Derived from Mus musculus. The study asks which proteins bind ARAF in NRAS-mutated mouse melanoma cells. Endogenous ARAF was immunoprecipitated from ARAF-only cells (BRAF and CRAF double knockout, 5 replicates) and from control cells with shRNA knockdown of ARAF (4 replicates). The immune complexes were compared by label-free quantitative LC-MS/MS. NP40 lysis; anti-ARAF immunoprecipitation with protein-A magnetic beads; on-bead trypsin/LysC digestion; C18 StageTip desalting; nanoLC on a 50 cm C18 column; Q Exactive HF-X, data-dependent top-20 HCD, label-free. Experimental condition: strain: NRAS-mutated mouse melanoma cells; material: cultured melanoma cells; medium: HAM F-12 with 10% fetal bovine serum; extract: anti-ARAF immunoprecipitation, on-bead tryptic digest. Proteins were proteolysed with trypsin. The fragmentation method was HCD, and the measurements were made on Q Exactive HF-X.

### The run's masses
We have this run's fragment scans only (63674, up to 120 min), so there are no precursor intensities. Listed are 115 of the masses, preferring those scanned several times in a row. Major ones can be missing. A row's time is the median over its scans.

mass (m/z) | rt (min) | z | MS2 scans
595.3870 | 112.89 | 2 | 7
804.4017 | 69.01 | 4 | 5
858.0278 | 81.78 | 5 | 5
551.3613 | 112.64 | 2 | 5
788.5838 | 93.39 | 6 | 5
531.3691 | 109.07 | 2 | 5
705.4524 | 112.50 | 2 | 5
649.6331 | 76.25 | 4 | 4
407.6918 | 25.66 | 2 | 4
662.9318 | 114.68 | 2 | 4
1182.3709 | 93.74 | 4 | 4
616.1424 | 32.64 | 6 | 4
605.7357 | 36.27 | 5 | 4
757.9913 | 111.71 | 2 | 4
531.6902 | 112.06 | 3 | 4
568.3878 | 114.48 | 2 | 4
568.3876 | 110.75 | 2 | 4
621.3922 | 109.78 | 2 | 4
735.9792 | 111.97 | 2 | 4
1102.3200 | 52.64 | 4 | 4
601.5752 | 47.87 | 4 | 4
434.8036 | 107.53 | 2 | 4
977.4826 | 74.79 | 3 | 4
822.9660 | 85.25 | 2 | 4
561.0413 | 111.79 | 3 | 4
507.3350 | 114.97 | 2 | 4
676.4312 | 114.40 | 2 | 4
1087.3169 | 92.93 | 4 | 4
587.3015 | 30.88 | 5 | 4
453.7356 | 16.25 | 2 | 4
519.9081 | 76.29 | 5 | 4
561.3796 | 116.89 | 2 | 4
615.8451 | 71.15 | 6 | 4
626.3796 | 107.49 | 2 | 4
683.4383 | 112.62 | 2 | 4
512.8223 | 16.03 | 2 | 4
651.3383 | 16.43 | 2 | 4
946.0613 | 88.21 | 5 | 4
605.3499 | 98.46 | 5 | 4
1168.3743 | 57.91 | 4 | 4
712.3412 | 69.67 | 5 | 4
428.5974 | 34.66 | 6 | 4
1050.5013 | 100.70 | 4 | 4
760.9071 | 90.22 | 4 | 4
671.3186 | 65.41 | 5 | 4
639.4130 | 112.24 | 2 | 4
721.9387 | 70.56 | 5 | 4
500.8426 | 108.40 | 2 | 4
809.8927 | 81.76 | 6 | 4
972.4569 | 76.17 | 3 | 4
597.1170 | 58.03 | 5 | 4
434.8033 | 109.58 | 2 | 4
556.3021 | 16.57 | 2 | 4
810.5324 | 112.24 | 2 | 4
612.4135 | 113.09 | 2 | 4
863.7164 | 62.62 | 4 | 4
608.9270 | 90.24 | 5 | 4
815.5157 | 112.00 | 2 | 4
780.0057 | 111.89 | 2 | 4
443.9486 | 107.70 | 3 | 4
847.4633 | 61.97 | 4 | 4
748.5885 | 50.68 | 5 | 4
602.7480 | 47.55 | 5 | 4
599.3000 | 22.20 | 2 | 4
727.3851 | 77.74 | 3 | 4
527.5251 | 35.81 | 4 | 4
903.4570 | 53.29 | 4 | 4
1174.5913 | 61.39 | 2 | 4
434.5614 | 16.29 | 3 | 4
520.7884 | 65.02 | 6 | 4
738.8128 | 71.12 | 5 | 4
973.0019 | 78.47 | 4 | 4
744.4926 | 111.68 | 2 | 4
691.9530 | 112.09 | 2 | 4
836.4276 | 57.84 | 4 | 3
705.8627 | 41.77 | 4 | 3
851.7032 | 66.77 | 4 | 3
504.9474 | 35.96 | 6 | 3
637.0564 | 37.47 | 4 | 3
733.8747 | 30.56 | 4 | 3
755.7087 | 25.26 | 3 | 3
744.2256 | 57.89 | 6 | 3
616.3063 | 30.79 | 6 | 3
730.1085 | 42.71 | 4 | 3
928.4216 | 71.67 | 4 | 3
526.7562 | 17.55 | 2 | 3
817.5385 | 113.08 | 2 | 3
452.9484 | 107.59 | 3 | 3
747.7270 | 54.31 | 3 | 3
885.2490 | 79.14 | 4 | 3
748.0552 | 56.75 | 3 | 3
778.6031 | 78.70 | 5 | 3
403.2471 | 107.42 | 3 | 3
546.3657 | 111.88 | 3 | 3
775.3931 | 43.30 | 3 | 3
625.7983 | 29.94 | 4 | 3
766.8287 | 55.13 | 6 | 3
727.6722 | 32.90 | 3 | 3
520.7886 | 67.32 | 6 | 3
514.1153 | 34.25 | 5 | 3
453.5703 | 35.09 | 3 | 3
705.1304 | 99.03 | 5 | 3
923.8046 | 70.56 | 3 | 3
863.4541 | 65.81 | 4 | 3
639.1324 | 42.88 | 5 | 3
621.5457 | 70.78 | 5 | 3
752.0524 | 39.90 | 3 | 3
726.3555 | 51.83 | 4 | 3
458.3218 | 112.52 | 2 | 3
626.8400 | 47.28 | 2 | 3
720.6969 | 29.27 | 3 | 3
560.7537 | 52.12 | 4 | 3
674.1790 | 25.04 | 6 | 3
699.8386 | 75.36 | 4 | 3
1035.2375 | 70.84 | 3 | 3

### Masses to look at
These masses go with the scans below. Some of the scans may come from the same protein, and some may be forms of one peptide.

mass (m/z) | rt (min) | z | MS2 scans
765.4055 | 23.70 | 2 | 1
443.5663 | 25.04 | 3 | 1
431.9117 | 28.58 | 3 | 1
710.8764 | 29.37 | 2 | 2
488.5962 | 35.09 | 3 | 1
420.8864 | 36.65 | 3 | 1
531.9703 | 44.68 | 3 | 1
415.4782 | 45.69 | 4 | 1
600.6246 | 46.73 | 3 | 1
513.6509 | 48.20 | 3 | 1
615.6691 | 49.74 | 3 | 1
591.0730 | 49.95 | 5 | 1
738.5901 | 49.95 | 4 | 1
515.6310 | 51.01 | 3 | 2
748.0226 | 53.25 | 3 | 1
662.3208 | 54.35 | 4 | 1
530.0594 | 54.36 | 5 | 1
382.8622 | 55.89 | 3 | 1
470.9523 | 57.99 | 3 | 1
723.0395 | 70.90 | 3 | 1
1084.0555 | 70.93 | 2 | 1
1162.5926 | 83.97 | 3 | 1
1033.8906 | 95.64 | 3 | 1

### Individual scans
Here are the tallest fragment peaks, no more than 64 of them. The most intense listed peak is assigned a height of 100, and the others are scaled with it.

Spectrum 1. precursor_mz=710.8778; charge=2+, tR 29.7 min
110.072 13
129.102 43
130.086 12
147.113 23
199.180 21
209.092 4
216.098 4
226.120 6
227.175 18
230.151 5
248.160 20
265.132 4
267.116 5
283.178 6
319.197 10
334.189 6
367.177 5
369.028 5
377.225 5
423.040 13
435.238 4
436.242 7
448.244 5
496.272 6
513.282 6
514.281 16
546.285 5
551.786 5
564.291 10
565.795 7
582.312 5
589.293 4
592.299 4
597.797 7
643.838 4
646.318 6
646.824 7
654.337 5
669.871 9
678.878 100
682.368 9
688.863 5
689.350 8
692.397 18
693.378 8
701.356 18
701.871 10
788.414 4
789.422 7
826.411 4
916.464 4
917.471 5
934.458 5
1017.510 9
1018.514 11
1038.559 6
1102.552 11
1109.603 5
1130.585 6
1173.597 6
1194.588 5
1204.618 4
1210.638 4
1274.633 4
Interpretation: LLLM(+15.99)SRNEEATK, 0.99
Identified fragments:
| m/z | ion |
|---|---|
| 129.102 | y1-H2O |
| 130.086 | y1-NH3 |
| 147.113 | y1 |
| 199.180 | a2 |
| 227.175 | b2 |
| 230.151 | y2-H2O |
| 248.160 | y2 |
| 319.197 | y3 |
| 448.244 | y4 |
| 551.786 | b9(2+) |
| 565.795 | y10-CH4SO(2+) |
| 597.797 | y10(2+) |
| 654.337 | y11(2+) |
| 678.878 | p-CH4SO(2+) |
| 701.871 | p-H2O(2+) |
| 916.464 | y8-H2O |
| 917.471 | y8-H2O 13C |
| 934.458 | y8 |
| 1038.559 | b9-CH4SO |
| 1102.552 | b9 |
| 1109.603 | b10-CH4SO |
| 1130.585 | y10-CH4SO |
| 1173.597 | b10 |
| 1194.588 | y10 |
| 1210.638 | b11-CH4SO |
| 1274.633 | b11 |

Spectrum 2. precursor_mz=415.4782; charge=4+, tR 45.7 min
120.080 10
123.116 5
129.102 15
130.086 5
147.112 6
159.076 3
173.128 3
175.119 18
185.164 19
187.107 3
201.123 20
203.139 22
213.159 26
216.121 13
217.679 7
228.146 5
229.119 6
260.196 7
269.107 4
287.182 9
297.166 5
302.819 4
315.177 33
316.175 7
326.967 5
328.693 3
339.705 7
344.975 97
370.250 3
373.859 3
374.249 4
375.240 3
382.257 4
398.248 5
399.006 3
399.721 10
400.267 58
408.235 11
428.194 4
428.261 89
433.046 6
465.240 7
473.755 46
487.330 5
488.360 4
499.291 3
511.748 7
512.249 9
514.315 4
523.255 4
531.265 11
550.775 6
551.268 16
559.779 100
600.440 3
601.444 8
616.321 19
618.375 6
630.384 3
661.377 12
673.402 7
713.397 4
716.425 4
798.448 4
Interpretation: RASLLGDMHFRSLR, 0.99
Identified fragments:
| m/z | ion |
|---|---|
| 120.080 | Imm-F |
| 159.076 | int AS |
| 173.128 | int SL-CO |
| 175.119 | y1 |
| 201.123 | int SL |
| 228.146 | b2 |
| 269.107 | int MH |
| 287.182 | a3 |
| 297.166 | b3-H2O |
| 315.177 | b3 |
| 316.175 | y7(3+) |
| 339.705 | y5(2+) |
| 399.721 | y6-NH3(2+) |
| 400.267 | a4 |
| 408.235 | y6(2+) |
| 428.261 | b4 |
| 465.240 | y7-NH3(2+) |
| 473.755 | y7(2+) |
| 531.265 | y8(2+) |
| 550.775 | y9-H2O(2+) |
| 551.268 | y9-NH3(2+) |
| 559.779 | y9(2+) |
| 616.321 | y10(2+) |
| 661.377 | y5-NH3 |
| 713.397 | b7 |

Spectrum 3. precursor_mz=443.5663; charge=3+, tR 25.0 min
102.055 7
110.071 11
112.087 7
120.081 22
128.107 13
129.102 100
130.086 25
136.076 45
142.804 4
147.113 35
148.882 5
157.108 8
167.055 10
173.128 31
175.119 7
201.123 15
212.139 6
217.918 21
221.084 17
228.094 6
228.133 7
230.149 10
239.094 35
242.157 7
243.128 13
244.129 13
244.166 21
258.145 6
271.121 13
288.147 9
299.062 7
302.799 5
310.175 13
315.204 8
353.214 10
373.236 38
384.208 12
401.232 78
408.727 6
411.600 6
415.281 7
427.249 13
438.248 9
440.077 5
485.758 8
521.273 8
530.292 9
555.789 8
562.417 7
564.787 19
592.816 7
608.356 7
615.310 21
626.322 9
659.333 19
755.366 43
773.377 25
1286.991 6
Interpretation: VTSGTKPNSFYK, 0.99
Identified fragments:
| m/z | ion |
|---|---|
| 120.081 | Imm-F |
| 129.102 | y1-H2O |
| 130.086 | y1-NH3 |
| 136.076 | Imm-Y |
| 147.113 | y1 |
| 173.128 | a2 |
| 201.123 | b2 |
| 310.175 | y2 |
| 384.208 | b8-H2O(2+) |
| 521.273 | y9(2+) |
| 555.789 | y10-H2O(2+) |
| 564.787 | y10(2+) |
| 615.310 | y11(2+) |
| 755.366 | y6 |

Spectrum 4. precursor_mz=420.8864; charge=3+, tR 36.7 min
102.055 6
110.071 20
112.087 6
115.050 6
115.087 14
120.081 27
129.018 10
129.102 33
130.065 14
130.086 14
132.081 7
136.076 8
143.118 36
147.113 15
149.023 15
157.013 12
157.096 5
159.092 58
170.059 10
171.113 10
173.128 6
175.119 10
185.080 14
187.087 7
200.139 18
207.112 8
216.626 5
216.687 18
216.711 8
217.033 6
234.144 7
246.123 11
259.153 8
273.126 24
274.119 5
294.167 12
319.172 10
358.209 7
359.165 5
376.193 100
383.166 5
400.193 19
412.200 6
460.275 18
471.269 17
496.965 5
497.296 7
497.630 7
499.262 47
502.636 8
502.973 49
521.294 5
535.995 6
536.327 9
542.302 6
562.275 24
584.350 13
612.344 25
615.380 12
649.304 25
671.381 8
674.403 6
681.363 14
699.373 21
Interpretation: NREVLSWGSGR, 0.99
Identified fragments:
| m/z | ion |
|---|---|
| 102.055 | Imm-E |
| 112.087 | Imm-R-NH3 |
| 159.092 | Imm-W |
| 175.119 | y1 |
| 273.126 | y5-NH3(2+) |
| 319.172 | y3 |
| 359.165 | y4-NH3 |
| 376.193 | y4 |
| 383.166 | b3-NH3 |
| 400.193 | b3 |
| 471.269 | a4 |
| 499.262 | b4 |
| 562.275 | y5 |
| 584.350 | a5 |
| 612.344 | b5 |
| 649.304 | y6 |
| 671.381 | a6 |
| 681.363 | b6-H2O |
| 699.373 | b6 |

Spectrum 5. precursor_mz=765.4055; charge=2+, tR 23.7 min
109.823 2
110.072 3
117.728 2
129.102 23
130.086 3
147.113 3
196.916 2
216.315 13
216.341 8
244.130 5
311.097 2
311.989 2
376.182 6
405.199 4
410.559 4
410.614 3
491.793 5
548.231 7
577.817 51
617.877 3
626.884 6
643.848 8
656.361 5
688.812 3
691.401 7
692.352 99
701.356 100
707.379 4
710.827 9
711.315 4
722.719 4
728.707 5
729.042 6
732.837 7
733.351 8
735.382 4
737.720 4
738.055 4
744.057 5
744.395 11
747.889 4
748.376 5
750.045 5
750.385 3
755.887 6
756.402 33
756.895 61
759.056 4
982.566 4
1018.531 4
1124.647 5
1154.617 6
Interpretation: SGVVRVRVEGDNDK, 0.90
Identified fragments:
| m/z | ion |
|---|---|
| 129.102 | y1-H2O |
| 130.086 | y1-NH3 |
| 147.113 | y1 |
| 244.130 | b3 |
| 376.182 | y3 |
| 491.793 | b9(2+) |
| 548.231 | y5 |
| 577.817 | b11(2+) |
| 643.848 | y11(2+) |
| 692.352 | b13(2+) |
| 756.402 | p-H2O(2+) |
| 756.895 | p-NH3(2+) |
| 1154.617 | b11 |

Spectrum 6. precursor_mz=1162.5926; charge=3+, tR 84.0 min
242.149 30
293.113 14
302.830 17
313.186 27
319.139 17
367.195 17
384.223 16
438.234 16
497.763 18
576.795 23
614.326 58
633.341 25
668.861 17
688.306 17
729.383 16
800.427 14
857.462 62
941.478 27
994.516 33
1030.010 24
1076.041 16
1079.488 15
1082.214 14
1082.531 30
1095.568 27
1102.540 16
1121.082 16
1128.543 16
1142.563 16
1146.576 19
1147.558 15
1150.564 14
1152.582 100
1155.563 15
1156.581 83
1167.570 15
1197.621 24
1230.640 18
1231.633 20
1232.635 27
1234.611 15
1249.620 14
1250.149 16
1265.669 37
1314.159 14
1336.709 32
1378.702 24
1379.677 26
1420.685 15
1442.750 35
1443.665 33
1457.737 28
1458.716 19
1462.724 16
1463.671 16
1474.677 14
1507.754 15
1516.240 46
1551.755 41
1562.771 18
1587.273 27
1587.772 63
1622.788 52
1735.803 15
Interpretation: QLAAAFQEEFTVREDLMGLAIGTHGANIQQAR, 0.99
Identified fragments:
| m/z | ion |
|---|---|
| 242.149 | b2 |
| 313.186 | b3 |
| 367.195 | b4-NH3 |
| 384.223 | b4 |
| 438.234 | b5-NH3 |
| 497.763 | y9(2+) |
| 576.795 | y11(2+) |
| 633.341 | y12(2+) |
| 668.861 | y13(2+) |
| 800.427 | y7 |
| 857.462 | y8 |
| 994.516 | y9 |
| 1076.041 | y20(2+) |
| 1082.214 | y30(3+) |
| 1095.568 | y10 |
| 1102.540 | b20-NH3(2+) |
| 1152.582 | y11 |
| 1156.581 | p-H2O(3+) |
| 1265.669 | y12 |
| 1314.159 | y24(2+) |
| 1336.709 | y13 |
| 1378.702 | y25(2+) |
| 1442.750 | y26(2+) |
| 1507.754 | y27-NH3(2+) |
| 1516.240 | y27(2+) |
| 1551.755 | y28(2+) |
| 1587.273 | y29(2+) |
| 1587.772 | y29(2+) 13C |
| 1622.788 | y30(2+) |
| 1735.803 | b15 |

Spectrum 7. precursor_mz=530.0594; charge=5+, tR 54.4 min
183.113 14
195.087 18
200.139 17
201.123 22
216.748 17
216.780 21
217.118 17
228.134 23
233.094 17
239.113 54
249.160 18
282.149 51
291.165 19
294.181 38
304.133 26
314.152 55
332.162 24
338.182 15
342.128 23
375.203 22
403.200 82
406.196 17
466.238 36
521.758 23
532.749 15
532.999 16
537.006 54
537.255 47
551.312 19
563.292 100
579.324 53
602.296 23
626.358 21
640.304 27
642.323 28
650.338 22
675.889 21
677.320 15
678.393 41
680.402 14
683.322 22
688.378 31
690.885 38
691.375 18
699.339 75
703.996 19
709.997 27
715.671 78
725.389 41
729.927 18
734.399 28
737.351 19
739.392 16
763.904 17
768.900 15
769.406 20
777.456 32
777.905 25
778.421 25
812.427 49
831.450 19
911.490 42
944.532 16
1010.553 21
Interpretation: VTMAVPEDLREACSNENVHKEFK, 0.90
Identified fragments:
| m/z | ion |
|---|---|
| 183.113 | b2-H2O |
| 201.123 | b2 |
| 294.181 | y2 |
| 304.133 | int TMA |
| 314.152 | b3-H2O |
| 332.162 | b3 |
| 342.128 | int PED |
| 375.203 | a4 |
| 403.200 | b4 |
| 406.196 | y3-NH3 |
| 551.312 | y4 |
| 640.304 | y16(3+) |
| 683.322 | y17(3+) |
| 688.378 | y5 |
| 715.671 | y18(3+) |

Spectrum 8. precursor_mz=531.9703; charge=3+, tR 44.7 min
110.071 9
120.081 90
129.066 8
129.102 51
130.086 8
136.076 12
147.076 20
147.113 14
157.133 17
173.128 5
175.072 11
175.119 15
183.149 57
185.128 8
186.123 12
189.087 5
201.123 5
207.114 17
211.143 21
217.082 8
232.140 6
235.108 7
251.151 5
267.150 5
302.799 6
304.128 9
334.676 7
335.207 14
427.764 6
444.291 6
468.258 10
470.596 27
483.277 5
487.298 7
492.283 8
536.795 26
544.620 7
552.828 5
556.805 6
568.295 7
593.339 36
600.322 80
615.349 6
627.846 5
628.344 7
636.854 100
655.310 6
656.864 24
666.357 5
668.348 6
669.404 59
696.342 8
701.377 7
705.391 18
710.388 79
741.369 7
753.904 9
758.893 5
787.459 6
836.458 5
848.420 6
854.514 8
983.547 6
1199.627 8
Interpretation: LAPISEEGKPQLVGR, 0.99
Identified fragments:
| m/z | ion |
|---|---|
| 157.133 | a2 |
| 175.119 | y1 |
| 185.128 | b2 |
| 232.140 | y2 |
| 335.207 | y6(2+) |
| 427.764 | y8(2+) |
| 444.291 | y4 |
| 470.596 | y13(3+) |
| 483.277 | y9-H2O(2+) |
| 492.283 | y9(2+) |
| 556.805 | y10(2+) |
| 600.322 | y11(2+) |
| 656.864 | y12(2+) |
| 669.404 | y6 |
| 705.391 | y13(2+) |
| 710.388 | b14(2+) |
| 854.514 | y8 |
| 1199.627 | y11 |

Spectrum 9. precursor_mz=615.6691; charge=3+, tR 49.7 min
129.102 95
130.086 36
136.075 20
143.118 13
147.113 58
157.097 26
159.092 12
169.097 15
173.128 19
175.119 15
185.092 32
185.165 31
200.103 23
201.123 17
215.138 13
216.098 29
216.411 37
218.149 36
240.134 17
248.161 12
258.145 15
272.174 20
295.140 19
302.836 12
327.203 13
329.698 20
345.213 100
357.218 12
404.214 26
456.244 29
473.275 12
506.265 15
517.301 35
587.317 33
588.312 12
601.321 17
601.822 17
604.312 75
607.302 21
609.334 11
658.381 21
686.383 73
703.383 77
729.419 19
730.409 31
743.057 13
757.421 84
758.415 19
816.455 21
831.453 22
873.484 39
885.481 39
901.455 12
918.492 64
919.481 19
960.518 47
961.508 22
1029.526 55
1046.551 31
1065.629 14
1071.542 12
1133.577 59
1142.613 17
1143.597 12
Interpretation: SLRETVAQSGLVMQPTK, 0.99
Identified fragments:
| m/z | ion |
|---|---|
| 129.102 | y1-H2O |
| 130.086 | y1-NH3 |
| 147.113 | y1 |
| 173.128 | a2 |
| 200.103 | int AQ |
| 201.123 | b2 |
| 216.098 | int QS |
| 240.134 | int SGL-H2O |
| 248.161 | y2 |
| 258.145 | int SGL |
| 327.203 | y3-H2O |
| 345.213 | y3 |
| 357.218 | b3 |
| 456.244 | y4-NH3 |
| 473.275 | y4 |
| 506.265 | b10-H2O(2+) |
| 587.317 | b5 |
| 604.312 | y5 |
| 686.383 | b6 |
| 703.383 | y6 |
| 757.421 | b7 |
| 816.455 | y7 |
| 873.484 | y8 |
| 885.481 | b8 |
| 960.518 | y9 |
| 1029.526 | b10 |
| 1071.542 | y10-NH3 |
| 1142.613 | b11 |

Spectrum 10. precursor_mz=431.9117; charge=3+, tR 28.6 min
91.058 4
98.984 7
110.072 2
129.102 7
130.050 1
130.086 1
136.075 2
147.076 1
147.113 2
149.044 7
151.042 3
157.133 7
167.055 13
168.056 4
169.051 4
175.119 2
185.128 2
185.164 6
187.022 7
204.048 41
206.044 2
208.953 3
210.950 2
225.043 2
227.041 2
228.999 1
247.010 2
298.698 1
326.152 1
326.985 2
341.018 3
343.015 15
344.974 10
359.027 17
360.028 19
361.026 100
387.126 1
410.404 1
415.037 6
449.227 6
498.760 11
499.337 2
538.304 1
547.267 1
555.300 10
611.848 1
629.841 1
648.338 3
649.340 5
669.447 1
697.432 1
Interpretation: ALIVGHRMPGSR, 0.90
Identified fragments:
| m/z | ion |
|---|---|
| 110.072 | Imm-H |
| 157.133 | a2 |
| 175.119 | y1 |
| 185.128 | b2 |
| 449.227 | y8(2+) |
| 498.760 | y9(2+) |
| 547.267 | y5 |
| 555.300 | y10(2+) |
| 611.848 | y11(2+) |

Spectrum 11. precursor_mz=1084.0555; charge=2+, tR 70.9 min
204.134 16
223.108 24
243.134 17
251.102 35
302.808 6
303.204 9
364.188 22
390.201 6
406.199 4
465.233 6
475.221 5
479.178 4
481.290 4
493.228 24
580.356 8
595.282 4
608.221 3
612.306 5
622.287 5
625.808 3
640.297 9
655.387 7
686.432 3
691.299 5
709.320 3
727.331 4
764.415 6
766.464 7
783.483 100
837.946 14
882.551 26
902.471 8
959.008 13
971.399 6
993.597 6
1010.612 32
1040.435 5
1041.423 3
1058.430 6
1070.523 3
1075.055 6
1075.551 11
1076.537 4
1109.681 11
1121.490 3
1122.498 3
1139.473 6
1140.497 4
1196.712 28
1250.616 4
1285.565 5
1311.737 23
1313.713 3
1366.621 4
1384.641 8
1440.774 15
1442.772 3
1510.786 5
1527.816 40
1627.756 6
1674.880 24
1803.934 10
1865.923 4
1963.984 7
Interpretation: SYLEFSEDSVQVPRNLVGK, 0.99
Identified fragments:
| m/z | ion |
|---|---|
| 204.134 | y2 |
| 223.108 | a2 |
| 243.134 | int LE |
| 251.102 | b2 |
| 303.204 | y3 |
| 364.188 | b3 |
| 390.201 | int LEF |
| 406.199 | int YLE |
| 465.233 | a4 |
| 475.221 | b4-H2O |
| 479.178 | int FSED |
| 481.290 | int QVPR |
| 493.228 | b4 |
| 580.356 | int PRNLV |
| 612.306 | a5 |
| 622.287 | b5-H2O |
| 640.297 | b5 |
| 686.432 | y6 |
| 709.320 | b6-H2O |
| 727.331 | b6 |
| 764.415 | y14(2+) |
| 766.464 | y7-NH3 |
| 783.483 | y7 |
| 837.946 | y15(2+) |
| 882.551 | y8 |
| 902.471 | y16(2+) |
| 959.008 | y17(2+) |
| 971.399 | b8 |
| 993.597 | y9-NH3 |
| 1010.612 | y9 |
| 1040.435 | b9-H2O |
| 1058.430 | b9 |
| 1075.055 | p-H2O(2+) |
| 1075.551 | p-NH3(2+) |
| 1109.681 | y10 |
| 1139.473 | b10-H2O |
| 1196.712 | y11 |
| 1285.565 | b11 |
| 1311.737 | y12 |
| 1366.621 | b12-H2O |
| 1384.641 | b12 |
| 1440.774 | y13 |
| 1510.786 | y14-NH3 |
| 1527.816 | y14 |
| 1674.880 | y15 |
| 1803.934 | y16 |
| 1963.984 | b17 |

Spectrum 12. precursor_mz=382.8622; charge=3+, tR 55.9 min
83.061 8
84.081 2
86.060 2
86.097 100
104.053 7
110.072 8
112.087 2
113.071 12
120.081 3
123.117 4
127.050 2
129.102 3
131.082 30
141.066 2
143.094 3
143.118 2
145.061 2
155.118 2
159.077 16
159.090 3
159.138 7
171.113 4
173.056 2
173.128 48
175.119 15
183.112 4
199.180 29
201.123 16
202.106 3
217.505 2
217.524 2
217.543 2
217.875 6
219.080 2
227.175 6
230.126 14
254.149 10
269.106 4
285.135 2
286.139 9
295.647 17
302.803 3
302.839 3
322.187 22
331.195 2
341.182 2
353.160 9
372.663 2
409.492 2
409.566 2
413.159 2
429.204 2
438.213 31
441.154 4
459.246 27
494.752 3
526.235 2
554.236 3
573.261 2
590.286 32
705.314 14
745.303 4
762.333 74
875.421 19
Interpretation: ASLLGDMHFR, 0.99
Identified fragments:
| m/z | ion |
|---|---|
| 86.097 | Imm-L/I |
| 104.053 | Imm-M |
| 110.072 | Imm-H |
| 112.087 | Imm-R-NH3 |
| 120.081 | Imm-F |
| 131.082 | a2 |
| 141.066 | b2-H2O |
| 143.118 | int LG-CO |
| 145.061 | int GD-CO |
| 159.077 | b2 |
| 171.113 | int LG |
| 173.056 | int GD |
| 173.128 | int SL-CO |
| 175.119 | y1 |
| 183.112 | int SL-H2O |
| 199.180 | int LL-CO |
| 201.123 | int SL |
| 227.175 | int LL |
| 230.126 | y3(2+) |
| 254.149 | b3-H2O |
| 269.106 | int MH |
| 285.135 | int HF |
| 286.139 | int LGD |
| 295.647 | y4(2+) |
| 322.187 | y2 |
| 353.160 | y5(2+) |
| 372.663 | y6-H2O(2+) |
| 429.204 | y7-H2O(2+) |
| 438.213 | y7(2+) |
| 441.154 | int GDMH |
| 459.246 | y3 |
| 494.752 | y8(2+) |
| 573.261 | y4-NH3 |
| 590.286 | y4 |
| 705.314 | y5 |
| 745.303 | y6-NH3 |
| 762.333 | y6 |
| 875.421 | y7 |

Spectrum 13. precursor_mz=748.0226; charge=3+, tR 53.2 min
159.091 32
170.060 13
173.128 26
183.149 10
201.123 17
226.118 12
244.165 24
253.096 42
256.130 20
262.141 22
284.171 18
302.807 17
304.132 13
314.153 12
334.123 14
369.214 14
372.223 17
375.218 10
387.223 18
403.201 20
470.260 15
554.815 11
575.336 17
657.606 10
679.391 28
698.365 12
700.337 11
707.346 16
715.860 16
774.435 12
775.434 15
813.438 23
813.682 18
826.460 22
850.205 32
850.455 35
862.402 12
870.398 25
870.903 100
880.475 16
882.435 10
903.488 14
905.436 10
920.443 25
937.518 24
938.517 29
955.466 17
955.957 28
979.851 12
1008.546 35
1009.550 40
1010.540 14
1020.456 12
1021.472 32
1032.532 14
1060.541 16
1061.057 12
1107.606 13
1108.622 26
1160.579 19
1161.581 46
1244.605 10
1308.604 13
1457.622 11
Against scan 7, the neutral mass is about 404.21 Da lighter. Shared peaks include scan 7's b2 and b4. Shifted by that mass: scan 7's y5 to 284.171 (y2 here).
Interpretation: VTMAVPEDLREACSNENVHK, 0.90
Identified fragments:
| m/z | ion |
|---|---|
| 173.128 | a2 |
| 201.123 | b2 |
| 284.171 | y2 |
| 304.132 | int TMA |
| 314.153 | b3-H2O |
| 403.201 | b4 |
| 700.337 | y12(2+) |
| 870.903 | y15(2+) |
| 920.443 | y16(2+) |
| 955.957 | y17(2+) |
| 1021.472 | y18(2+) |

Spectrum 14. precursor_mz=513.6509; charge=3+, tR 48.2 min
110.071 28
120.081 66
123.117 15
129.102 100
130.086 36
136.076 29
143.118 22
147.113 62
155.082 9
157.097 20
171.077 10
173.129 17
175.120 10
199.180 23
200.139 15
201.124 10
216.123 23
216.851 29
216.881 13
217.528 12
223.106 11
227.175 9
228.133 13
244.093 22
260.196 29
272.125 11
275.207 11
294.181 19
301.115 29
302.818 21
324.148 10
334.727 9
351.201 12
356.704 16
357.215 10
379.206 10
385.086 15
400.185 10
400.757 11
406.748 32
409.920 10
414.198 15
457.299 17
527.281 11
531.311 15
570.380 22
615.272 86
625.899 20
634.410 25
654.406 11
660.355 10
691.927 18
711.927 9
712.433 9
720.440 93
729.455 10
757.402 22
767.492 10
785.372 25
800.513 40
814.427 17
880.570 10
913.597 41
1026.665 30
Interpretation: VGDQILLAIRGQKK, 0.99
Identified fragments:
| m/z | ion |
|---|---|
| 129.102 | a2 |
| 130.086 | y1-NH3 |
| 147.113 | y1 |
| 157.097 | b2 |
| 199.180 | int IL-CO |
| 227.175 | int IL |
| 244.093 | int DQ |
| 272.125 | b3 |
| 275.207 | y2 |
| 301.115 | int GDQ |
| 400.185 | b4 |
| 400.757 | y7(2+) |
| 414.198 | int GDQI |
| 457.299 | y8(2+) |
| 570.380 | y10(2+) |
| 625.899 | y11-NH3(2+) |
| 634.410 | y11(2+) |
| 691.927 | y12(2+) |
| 711.927 | y13-NH3(2+) |
| 712.433 | y6-NH3 |
| 720.440 | y13(2+) |
| 800.513 | y7 |
| 913.597 | y8 |
| 1026.665 | y9 |

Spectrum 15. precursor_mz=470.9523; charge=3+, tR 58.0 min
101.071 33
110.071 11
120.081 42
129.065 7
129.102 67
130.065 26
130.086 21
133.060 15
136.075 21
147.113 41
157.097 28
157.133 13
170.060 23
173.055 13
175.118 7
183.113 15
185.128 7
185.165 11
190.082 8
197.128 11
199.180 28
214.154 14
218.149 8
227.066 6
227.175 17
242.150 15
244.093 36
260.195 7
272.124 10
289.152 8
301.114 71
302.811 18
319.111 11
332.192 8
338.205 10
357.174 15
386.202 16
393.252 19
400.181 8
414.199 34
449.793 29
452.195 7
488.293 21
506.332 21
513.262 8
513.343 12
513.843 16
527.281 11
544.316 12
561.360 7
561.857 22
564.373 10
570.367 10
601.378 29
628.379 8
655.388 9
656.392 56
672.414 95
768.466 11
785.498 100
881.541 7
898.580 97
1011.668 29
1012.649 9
Relative to scan 14, this peptide measures about 128.10 Da lighter. The peaks in common include scan 14's b2, b3, b4 and y1. Moved by the same mass, divided by the ion's charge: scan 14's y7 to 672.414 (y6 here), y8 to 785.498 (y7 here), y8(2+) to 393.252 (y7(2+) here), y9 to 898.580 (y8 here), y10(2+) to 506.332 (y9(2+) here).
Interpretation: VGDQILLAIRGQK, 0.99
Identified fragments:
| m/z | ion |
|---|---|
| 101.071 | Imm-Q |
| 129.102 | a2 |
| 130.086 | y1-NH3 |
| 147.113 | y1 |
| 157.097 | b2 |
| 157.133 | int LA-CO |
| 173.055 | int GD |
| 185.128 | int LA |
| 199.180 | int IL-CO |
| 214.154 | int QI-CO |
| 227.175 | int IL |
| 242.150 | int QI |
| 244.093 | int DQ |
| 272.124 | b3 |
| 301.114 | int GDQ |
| 332.192 | y3 |
| 357.174 | int DQI |
| 393.252 | y7(2+) |
| 400.181 | b4 |
| 414.199 | int GDQI |
| 449.793 | y8(2+) |
| 488.293 | y4 |
| 506.332 | y9(2+) |
| 513.262 | b5 |
| 561.857 | y10-NH3(2+) |
| 570.367 | y10(2+) |
| 601.378 | y5 |
| 655.388 | y6-NH3 |
| 656.392 | y12(2+) |
| 672.414 | y6 |
| 768.466 | y7-NH3 |
| 785.498 | y7 |
| 898.580 | y8 |
| 1011.668 | y9 |

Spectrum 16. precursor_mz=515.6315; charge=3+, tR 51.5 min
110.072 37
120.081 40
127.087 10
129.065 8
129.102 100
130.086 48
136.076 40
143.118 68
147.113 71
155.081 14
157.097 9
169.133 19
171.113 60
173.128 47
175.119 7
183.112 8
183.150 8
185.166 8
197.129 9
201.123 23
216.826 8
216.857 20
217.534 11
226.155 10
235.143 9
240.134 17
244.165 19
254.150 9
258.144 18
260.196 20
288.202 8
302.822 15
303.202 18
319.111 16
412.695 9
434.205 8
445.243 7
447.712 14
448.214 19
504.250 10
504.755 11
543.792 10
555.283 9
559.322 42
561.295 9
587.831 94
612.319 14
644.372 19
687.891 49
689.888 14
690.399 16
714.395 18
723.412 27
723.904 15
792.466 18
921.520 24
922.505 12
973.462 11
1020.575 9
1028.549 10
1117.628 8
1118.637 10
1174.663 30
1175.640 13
Interpretation: VASLGPVEQRTFLK, 0.99
Identified fragments:
| m/z | ion |
|---|---|
| 120.081 | Imm-F |
| 127.087 | int GP-CO |
| 129.102 | y1-H2O |
| 130.086 | y1-NH3 |
| 143.118 | a2 |
| 147.113 | y1 |
| 155.081 | int GP |
| 169.133 | int PV-CO |
| 171.113 | b2 |
| 173.128 | int SL-CO |
| 183.112 | int SL-H2O |
| 197.129 | int PV |
| 201.123 | int SL |
| 240.134 | b3-H2O |
| 254.150 | int GPV |
| 258.144 | b3 |
| 260.196 | y2 |
| 559.322 | y9(2+) |
| 561.295 | b11-NH3(2+) |
| 587.831 | y10(2+) |
| 644.372 | y11(2+) |
| 687.891 | y12(2+) |
| 714.395 | y13-H2O(2+) |
| 723.412 | y13(2+) |
| 792.466 | y6 |
| 921.520 | y7 |
| 1020.575 | y8 |
| 1117.628 | y9 |
| 1118.637 | y9 13C |
| 1174.663 | y10 |

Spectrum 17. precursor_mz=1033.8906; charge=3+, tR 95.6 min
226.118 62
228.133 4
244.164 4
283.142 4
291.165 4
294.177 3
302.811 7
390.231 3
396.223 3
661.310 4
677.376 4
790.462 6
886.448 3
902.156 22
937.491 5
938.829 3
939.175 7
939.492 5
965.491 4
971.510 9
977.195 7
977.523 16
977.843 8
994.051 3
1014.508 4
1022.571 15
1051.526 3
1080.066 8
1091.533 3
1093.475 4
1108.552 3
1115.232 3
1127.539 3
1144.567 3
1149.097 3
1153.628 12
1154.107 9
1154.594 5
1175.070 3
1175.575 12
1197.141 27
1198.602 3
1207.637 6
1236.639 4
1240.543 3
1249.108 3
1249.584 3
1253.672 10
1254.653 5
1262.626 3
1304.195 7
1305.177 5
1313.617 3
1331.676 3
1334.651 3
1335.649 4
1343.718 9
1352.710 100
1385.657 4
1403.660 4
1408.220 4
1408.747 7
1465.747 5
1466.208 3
Interpretation: GLPQPTISFDGIYANVRMVHILTSVVGSK, 0.90
Identified fragments:
| m/z | ion |
|---|---|
| 226.118 | int PQ |
| 291.165 | y3 |
| 390.231 | y4 |
| 396.223 | b4 |
| 677.376 | y7 |
| 790.462 | y8 |
| 994.051 | y18(2+) |
| 1022.571 | y19(2+) |
| 1080.066 | y20(2+) |
| 1153.628 | y21(2+) |
| 1197.141 | y22(2+) |
| 1253.672 | y23(2+) |
| 1304.195 | y24(2+) |
| 1343.718 | y25-H2O(2+) |
| 1352.710 | y25(2+) |
| 1408.220 | y26-NH3(2+) |

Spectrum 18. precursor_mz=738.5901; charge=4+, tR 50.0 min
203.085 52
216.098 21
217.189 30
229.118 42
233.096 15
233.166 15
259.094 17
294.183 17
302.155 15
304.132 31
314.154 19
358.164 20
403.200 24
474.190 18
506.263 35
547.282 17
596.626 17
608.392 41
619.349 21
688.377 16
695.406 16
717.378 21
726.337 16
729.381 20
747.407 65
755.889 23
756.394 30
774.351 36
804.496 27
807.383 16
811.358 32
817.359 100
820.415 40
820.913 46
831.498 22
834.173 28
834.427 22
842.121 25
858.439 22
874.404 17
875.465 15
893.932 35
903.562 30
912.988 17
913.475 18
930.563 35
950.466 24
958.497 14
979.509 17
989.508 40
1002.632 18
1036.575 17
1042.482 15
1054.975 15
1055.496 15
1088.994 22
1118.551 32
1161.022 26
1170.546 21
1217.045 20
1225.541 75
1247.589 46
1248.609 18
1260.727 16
Interpretation: VTMAVPEDLREAC(+305.07)SNENVHKEFK, 0.30
Identified fragments:
| m/z | ion |
|---|---|
| 294.183 | y2 |
| 314.154 | b3-H2O |
| 403.200 | b4 |
| 688.377 | y5 |
| 817.359 | y18(3+) |
| 1054.975 | y15(2+) |
| 1225.541 | y18(2+) |

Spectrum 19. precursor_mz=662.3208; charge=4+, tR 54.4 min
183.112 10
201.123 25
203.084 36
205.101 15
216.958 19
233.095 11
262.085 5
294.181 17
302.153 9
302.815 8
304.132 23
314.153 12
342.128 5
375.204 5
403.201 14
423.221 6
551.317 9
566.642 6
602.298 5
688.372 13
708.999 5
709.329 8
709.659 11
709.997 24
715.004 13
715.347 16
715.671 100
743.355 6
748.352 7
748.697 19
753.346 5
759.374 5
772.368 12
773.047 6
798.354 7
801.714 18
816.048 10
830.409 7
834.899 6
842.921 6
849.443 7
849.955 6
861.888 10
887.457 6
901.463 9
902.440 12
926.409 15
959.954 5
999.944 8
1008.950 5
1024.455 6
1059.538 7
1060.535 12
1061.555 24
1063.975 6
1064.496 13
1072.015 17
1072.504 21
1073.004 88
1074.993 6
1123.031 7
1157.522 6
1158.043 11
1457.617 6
Same neutral mass as scan 7, at another charge and at about the same time. The peaks in common include scan 7's b2, b4, y2, y4, y5 and y18(3+).
Interpretation: VTMAVPEDLREACSNENVHKEFK, 0.90
Identified fragments:
| m/z | ion |
|---|---|
| 183.112 | b2-H2O |
| 201.123 | b2 |
| 203.084 | int MA |
| 205.101 | int TM-CO |
| 233.095 | int TM |
| 262.085 | int ACS |
| 294.181 | y2 |
| 302.153 | int MAV |
| 304.132 | int TMA |
| 314.153 | b3-H2O |
| 342.128 | int PED |
| 375.204 | a4 |
| 403.201 | b4 |
| 423.221 | y3 |
| 551.317 | y4 |
| 688.372 | y5 |
| 715.671 | y18(3+) |
| 748.697 | y19(3+) |
| 772.368 | y20(3+) |
| 816.048 | y21(3+) |
| 902.440 | y15(2+) |
| 959.954 | y16(2+) |
| 1064.496 | y18-NH3(2+) |
| 1073.004 | y18(2+) |
| 1158.043 | y20(2+) |

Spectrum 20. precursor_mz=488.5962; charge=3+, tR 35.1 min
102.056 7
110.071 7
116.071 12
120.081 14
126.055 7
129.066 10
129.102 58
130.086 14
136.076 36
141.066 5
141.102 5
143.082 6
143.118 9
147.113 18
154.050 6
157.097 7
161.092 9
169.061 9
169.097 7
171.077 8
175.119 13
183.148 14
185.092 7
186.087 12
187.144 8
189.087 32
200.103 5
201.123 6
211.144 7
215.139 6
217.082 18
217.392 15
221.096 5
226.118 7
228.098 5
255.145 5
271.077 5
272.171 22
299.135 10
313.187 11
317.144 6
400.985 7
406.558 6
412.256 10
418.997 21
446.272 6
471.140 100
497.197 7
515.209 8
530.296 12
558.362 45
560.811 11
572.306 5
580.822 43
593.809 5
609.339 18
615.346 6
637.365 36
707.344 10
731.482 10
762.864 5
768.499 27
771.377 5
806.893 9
Interpretation: SESGTAYPLPSKVK, 0.80
Identified fragments:
| m/z | ion |
|---|---|
| 102.056 | Imm-E |
| 129.102 | y1-H2O |
| 130.086 | y1-NH3 |
| 136.076 | Imm-Y |
| 147.113 | y1 |
| 189.087 | a2 |
| 217.082 | b2 |
| 313.187 | int PSK |
| 317.144 | int SGTA |
| 412.256 | int PSKV |
| 515.209 | b6-H2O |
| 558.362 | y5 |
| 615.346 | y12-H2O(2+) |
| 768.499 | y7 |

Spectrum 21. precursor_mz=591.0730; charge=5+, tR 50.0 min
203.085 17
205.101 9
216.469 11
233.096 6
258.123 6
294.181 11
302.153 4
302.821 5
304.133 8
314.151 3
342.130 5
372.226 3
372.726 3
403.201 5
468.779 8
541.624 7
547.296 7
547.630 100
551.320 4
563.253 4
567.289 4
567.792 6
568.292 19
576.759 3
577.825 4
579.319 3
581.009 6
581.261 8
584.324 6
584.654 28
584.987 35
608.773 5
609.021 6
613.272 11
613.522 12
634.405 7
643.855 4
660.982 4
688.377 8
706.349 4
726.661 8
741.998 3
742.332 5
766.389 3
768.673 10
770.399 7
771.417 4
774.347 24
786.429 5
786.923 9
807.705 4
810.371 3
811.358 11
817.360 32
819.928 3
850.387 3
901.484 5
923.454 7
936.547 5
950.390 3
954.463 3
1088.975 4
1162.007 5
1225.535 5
Interpretation: VTMAVPEDLREAC(+305.07)SNENVHKEFK, 0.35
Identified fragments:
| m/z | ion |
|---|---|
| 294.181 | y2 |
| 314.151 | b3-H2O |
| 403.201 | b4 |
| 551.320 | y4 |
| 688.377 | y5 |
| 741.998 | y16(3+) |
| 742.332 | y16(3+) 13C |
| 817.360 | y18(3+) |
| 850.387 | y19(3+) |
| 901.484 | y7 |
| 1225.535 | y18(2+) |

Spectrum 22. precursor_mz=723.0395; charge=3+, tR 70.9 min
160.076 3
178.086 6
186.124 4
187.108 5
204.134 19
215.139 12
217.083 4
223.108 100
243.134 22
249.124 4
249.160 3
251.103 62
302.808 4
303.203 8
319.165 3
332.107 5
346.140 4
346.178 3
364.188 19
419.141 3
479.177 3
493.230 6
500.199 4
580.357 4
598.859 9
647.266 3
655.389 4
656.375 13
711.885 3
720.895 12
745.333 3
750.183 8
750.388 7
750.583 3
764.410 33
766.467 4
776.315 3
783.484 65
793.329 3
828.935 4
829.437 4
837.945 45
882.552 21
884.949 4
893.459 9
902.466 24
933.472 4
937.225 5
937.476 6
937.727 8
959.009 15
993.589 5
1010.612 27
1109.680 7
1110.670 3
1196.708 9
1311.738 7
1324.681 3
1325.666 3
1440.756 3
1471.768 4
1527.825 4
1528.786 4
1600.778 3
Same neutral mass as scan 11, in a different charge state and at about the same time. The peaks in common include that scan's y10, y11, y12, y14, y14(2+), y15(2+), y16(2+) and y17(2+).
Interpretation: SYLEFSEDSVQVPRNLVGK, 0.99
Identified fragments:
| m/z | ion |
|---|---|
| 186.124 | y2-H2O |
| 187.108 | y2-NH3 |
| 204.134 | y2 |
| 215.139 | int LE-CO |
| 217.083 | int SE |
| 223.108 | a2 |
| 243.134 | int LE |
| 251.103 | b2 |
| 303.203 | y3 |
| 332.107 | int SED |
| 346.178 | b3-H2O |
| 364.188 | b3 |
| 419.141 | int SEDS |
| 479.177 | int FSED |
| 493.230 | b4 |
| 580.357 | int PRNLV |
| 598.859 | y11(2+) |
| 656.375 | y12(2+) |
| 711.885 | y13-H2O(2+) |
| 720.895 | y13(2+) |
| 764.410 | y14(2+) |
| 783.484 | y7 |
| 828.935 | y15-H2O(2+) |
| 829.437 | y15-NH3(2+) |
| 837.945 | y15(2+) |
| 882.552 | y8 |
| 893.459 | y16-H2O(2+) |
| 902.466 | y16(2+) |
| 959.009 | y17(2+) |
| 993.589 | y9-NH3 |
| 1010.612 | y9 |
| 1109.680 | y10 |
| 1196.708 | y11 |
| 1311.738 | y12 |
| 1527.825 | y14 |

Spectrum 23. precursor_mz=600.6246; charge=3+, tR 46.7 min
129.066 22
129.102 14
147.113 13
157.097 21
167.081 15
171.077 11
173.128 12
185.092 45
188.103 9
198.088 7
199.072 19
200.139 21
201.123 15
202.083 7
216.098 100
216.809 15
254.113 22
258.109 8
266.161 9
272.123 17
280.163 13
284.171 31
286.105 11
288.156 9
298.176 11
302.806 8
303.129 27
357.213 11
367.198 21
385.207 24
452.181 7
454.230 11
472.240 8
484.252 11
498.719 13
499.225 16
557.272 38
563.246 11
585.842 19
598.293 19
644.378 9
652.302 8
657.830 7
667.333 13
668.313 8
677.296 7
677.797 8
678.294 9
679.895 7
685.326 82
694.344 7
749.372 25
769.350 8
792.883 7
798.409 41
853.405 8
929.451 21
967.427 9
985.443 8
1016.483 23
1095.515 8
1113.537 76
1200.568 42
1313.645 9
Interpretation: TNSPSISPSMLSNAEHK, 0.99
Identified fragments:
| m/z | ion |
|---|---|
| 129.102 | y1-H2O |
| 147.113 | y1 |
| 157.097 | int SP-CO |
| 167.081 | int SP-H2O |
| 173.128 | int SI-CO |
| 185.092 | int SP |
| 188.103 | a2 |
| 198.088 | b2-H2O |
| 199.072 | b2-NH3 |
| 201.123 | int SI |
| 202.083 | int NS |
| 216.098 | b2 |
| 254.113 | int SPS-H2O |
| 266.161 | y2-H2O |
| 272.123 | int SPS |
| 280.163 | int PSI-H2O |
| 284.171 | y2 |
| 286.105 | b3-NH3 |
| 288.156 | int SIS |
| 298.176 | int PSI |
| 303.129 | b3 |
| 385.207 | int SPSI |
| 484.252 | y4 |
| 557.272 | y10(2+) |
| 598.293 | y5 |
| 685.326 | y6 |
| 749.372 | y14(2+) |
| 792.883 | y15(2+) |
| 798.409 | y7 |
| 853.405 | b9-H2O |
| 929.451 | y8 |
| 1016.483 | y9 |
| 1095.515 | y10-H2O |
| 1113.537 | y10 |
| 1200.568 | y11 |
| 1313.645 | y12 |

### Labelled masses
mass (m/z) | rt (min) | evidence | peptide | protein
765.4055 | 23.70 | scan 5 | SGVVRVRVEGDNDK | Fxr2
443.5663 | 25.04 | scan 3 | VTSGTKPNSFYK | Wnk4
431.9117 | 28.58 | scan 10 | ALIVGHRMPGSR | Mrpl14
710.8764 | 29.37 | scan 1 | LLLM(+15.99)SRNEEATK | Fxr2
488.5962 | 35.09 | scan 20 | SESGTAYPLPSKVK (uncertain) | Tanc1, if the peptide is right
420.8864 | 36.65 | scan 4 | NREVLSWGSGR | Atxn2
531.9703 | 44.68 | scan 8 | LAPISEEGKPQLVGR | Wnk4
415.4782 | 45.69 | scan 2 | RASLLGDMHFRSLR | Fxr2
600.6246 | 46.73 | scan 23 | TNSPSISPSMLSNAEHK | Atxn2
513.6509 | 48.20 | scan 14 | VGDQILLAIRGQKK | Mrpl14
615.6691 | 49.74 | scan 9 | SLRETVAQSGLVMQPTK | Tanc1
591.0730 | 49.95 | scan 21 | VTMAVPEDLREAC(+305.07)SNENVHKEFK (only a guess) | Fxr2, if the peptide is right
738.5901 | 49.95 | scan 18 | VTMAVPEDLREAC(+305.07)SNENVHKEFK (only a guess) | Fxr2, if the peptide is right
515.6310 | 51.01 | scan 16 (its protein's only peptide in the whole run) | VASLGPVEQRTFLK | Ndufaf7 (rests on one peptide)
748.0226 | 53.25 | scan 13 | VTMAVPEDLREACSNENVHK | Fxr2
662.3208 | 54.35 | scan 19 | VTMAVPEDLREACSNENVHKEFK | Fxr2
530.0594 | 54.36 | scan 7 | VTMAVPEDLREACSNENVHKEFK | Fxr2
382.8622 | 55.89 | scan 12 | ASLLGDMHFR | Fxr2
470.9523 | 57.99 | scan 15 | VGDQILLAIRGQK | Mrpl14
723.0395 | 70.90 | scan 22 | SYLEFSEDSVQVPRNLVGK | Fxr2
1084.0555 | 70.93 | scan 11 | SYLEFSEDSVQVPRNLVGK | Fxr2
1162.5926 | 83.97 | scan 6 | QLAAAFQEEFTVREDLMGLAIGTHGANIQQAR | Fxr2
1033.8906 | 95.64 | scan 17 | GLPQPTISFDGIYANVRMVHILTSVVGSK | Atxn2

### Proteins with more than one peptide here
- Scans 1, 2, 5, 6, 7, 11, 12, 13, 19 and 22: 8 peptides of FMR1 autosomal homolog 2 (Fxr2, A0A991EKZ2). These scans cover residues 214-236, 265-278, 281-292, 299-330, 362-380 and 396-409 of its 749 residues. Scans 18 and 21 may belong here too.
- Scans 3 and 8: 2 peptides of Serine/threonine-protein kinase WNK4 (Wnk4, Q80UE6). These scans cover residues 385-396 and 982-996 of its 1222 residues.
- Scans 4, 17 and 23: 3 peptides of Ataxin-2 (Atxn2, O70305). These scans cover residues 221-249, 469-479 and 830-846 of its 1285 residues.
- Scans 10, 14 and 15: 3 peptides of Large ribosomal subunit protein uL14m (Mrpl14, Q9D1I6). These scans cover residues 69-82 and 84-95 of its 145 residues.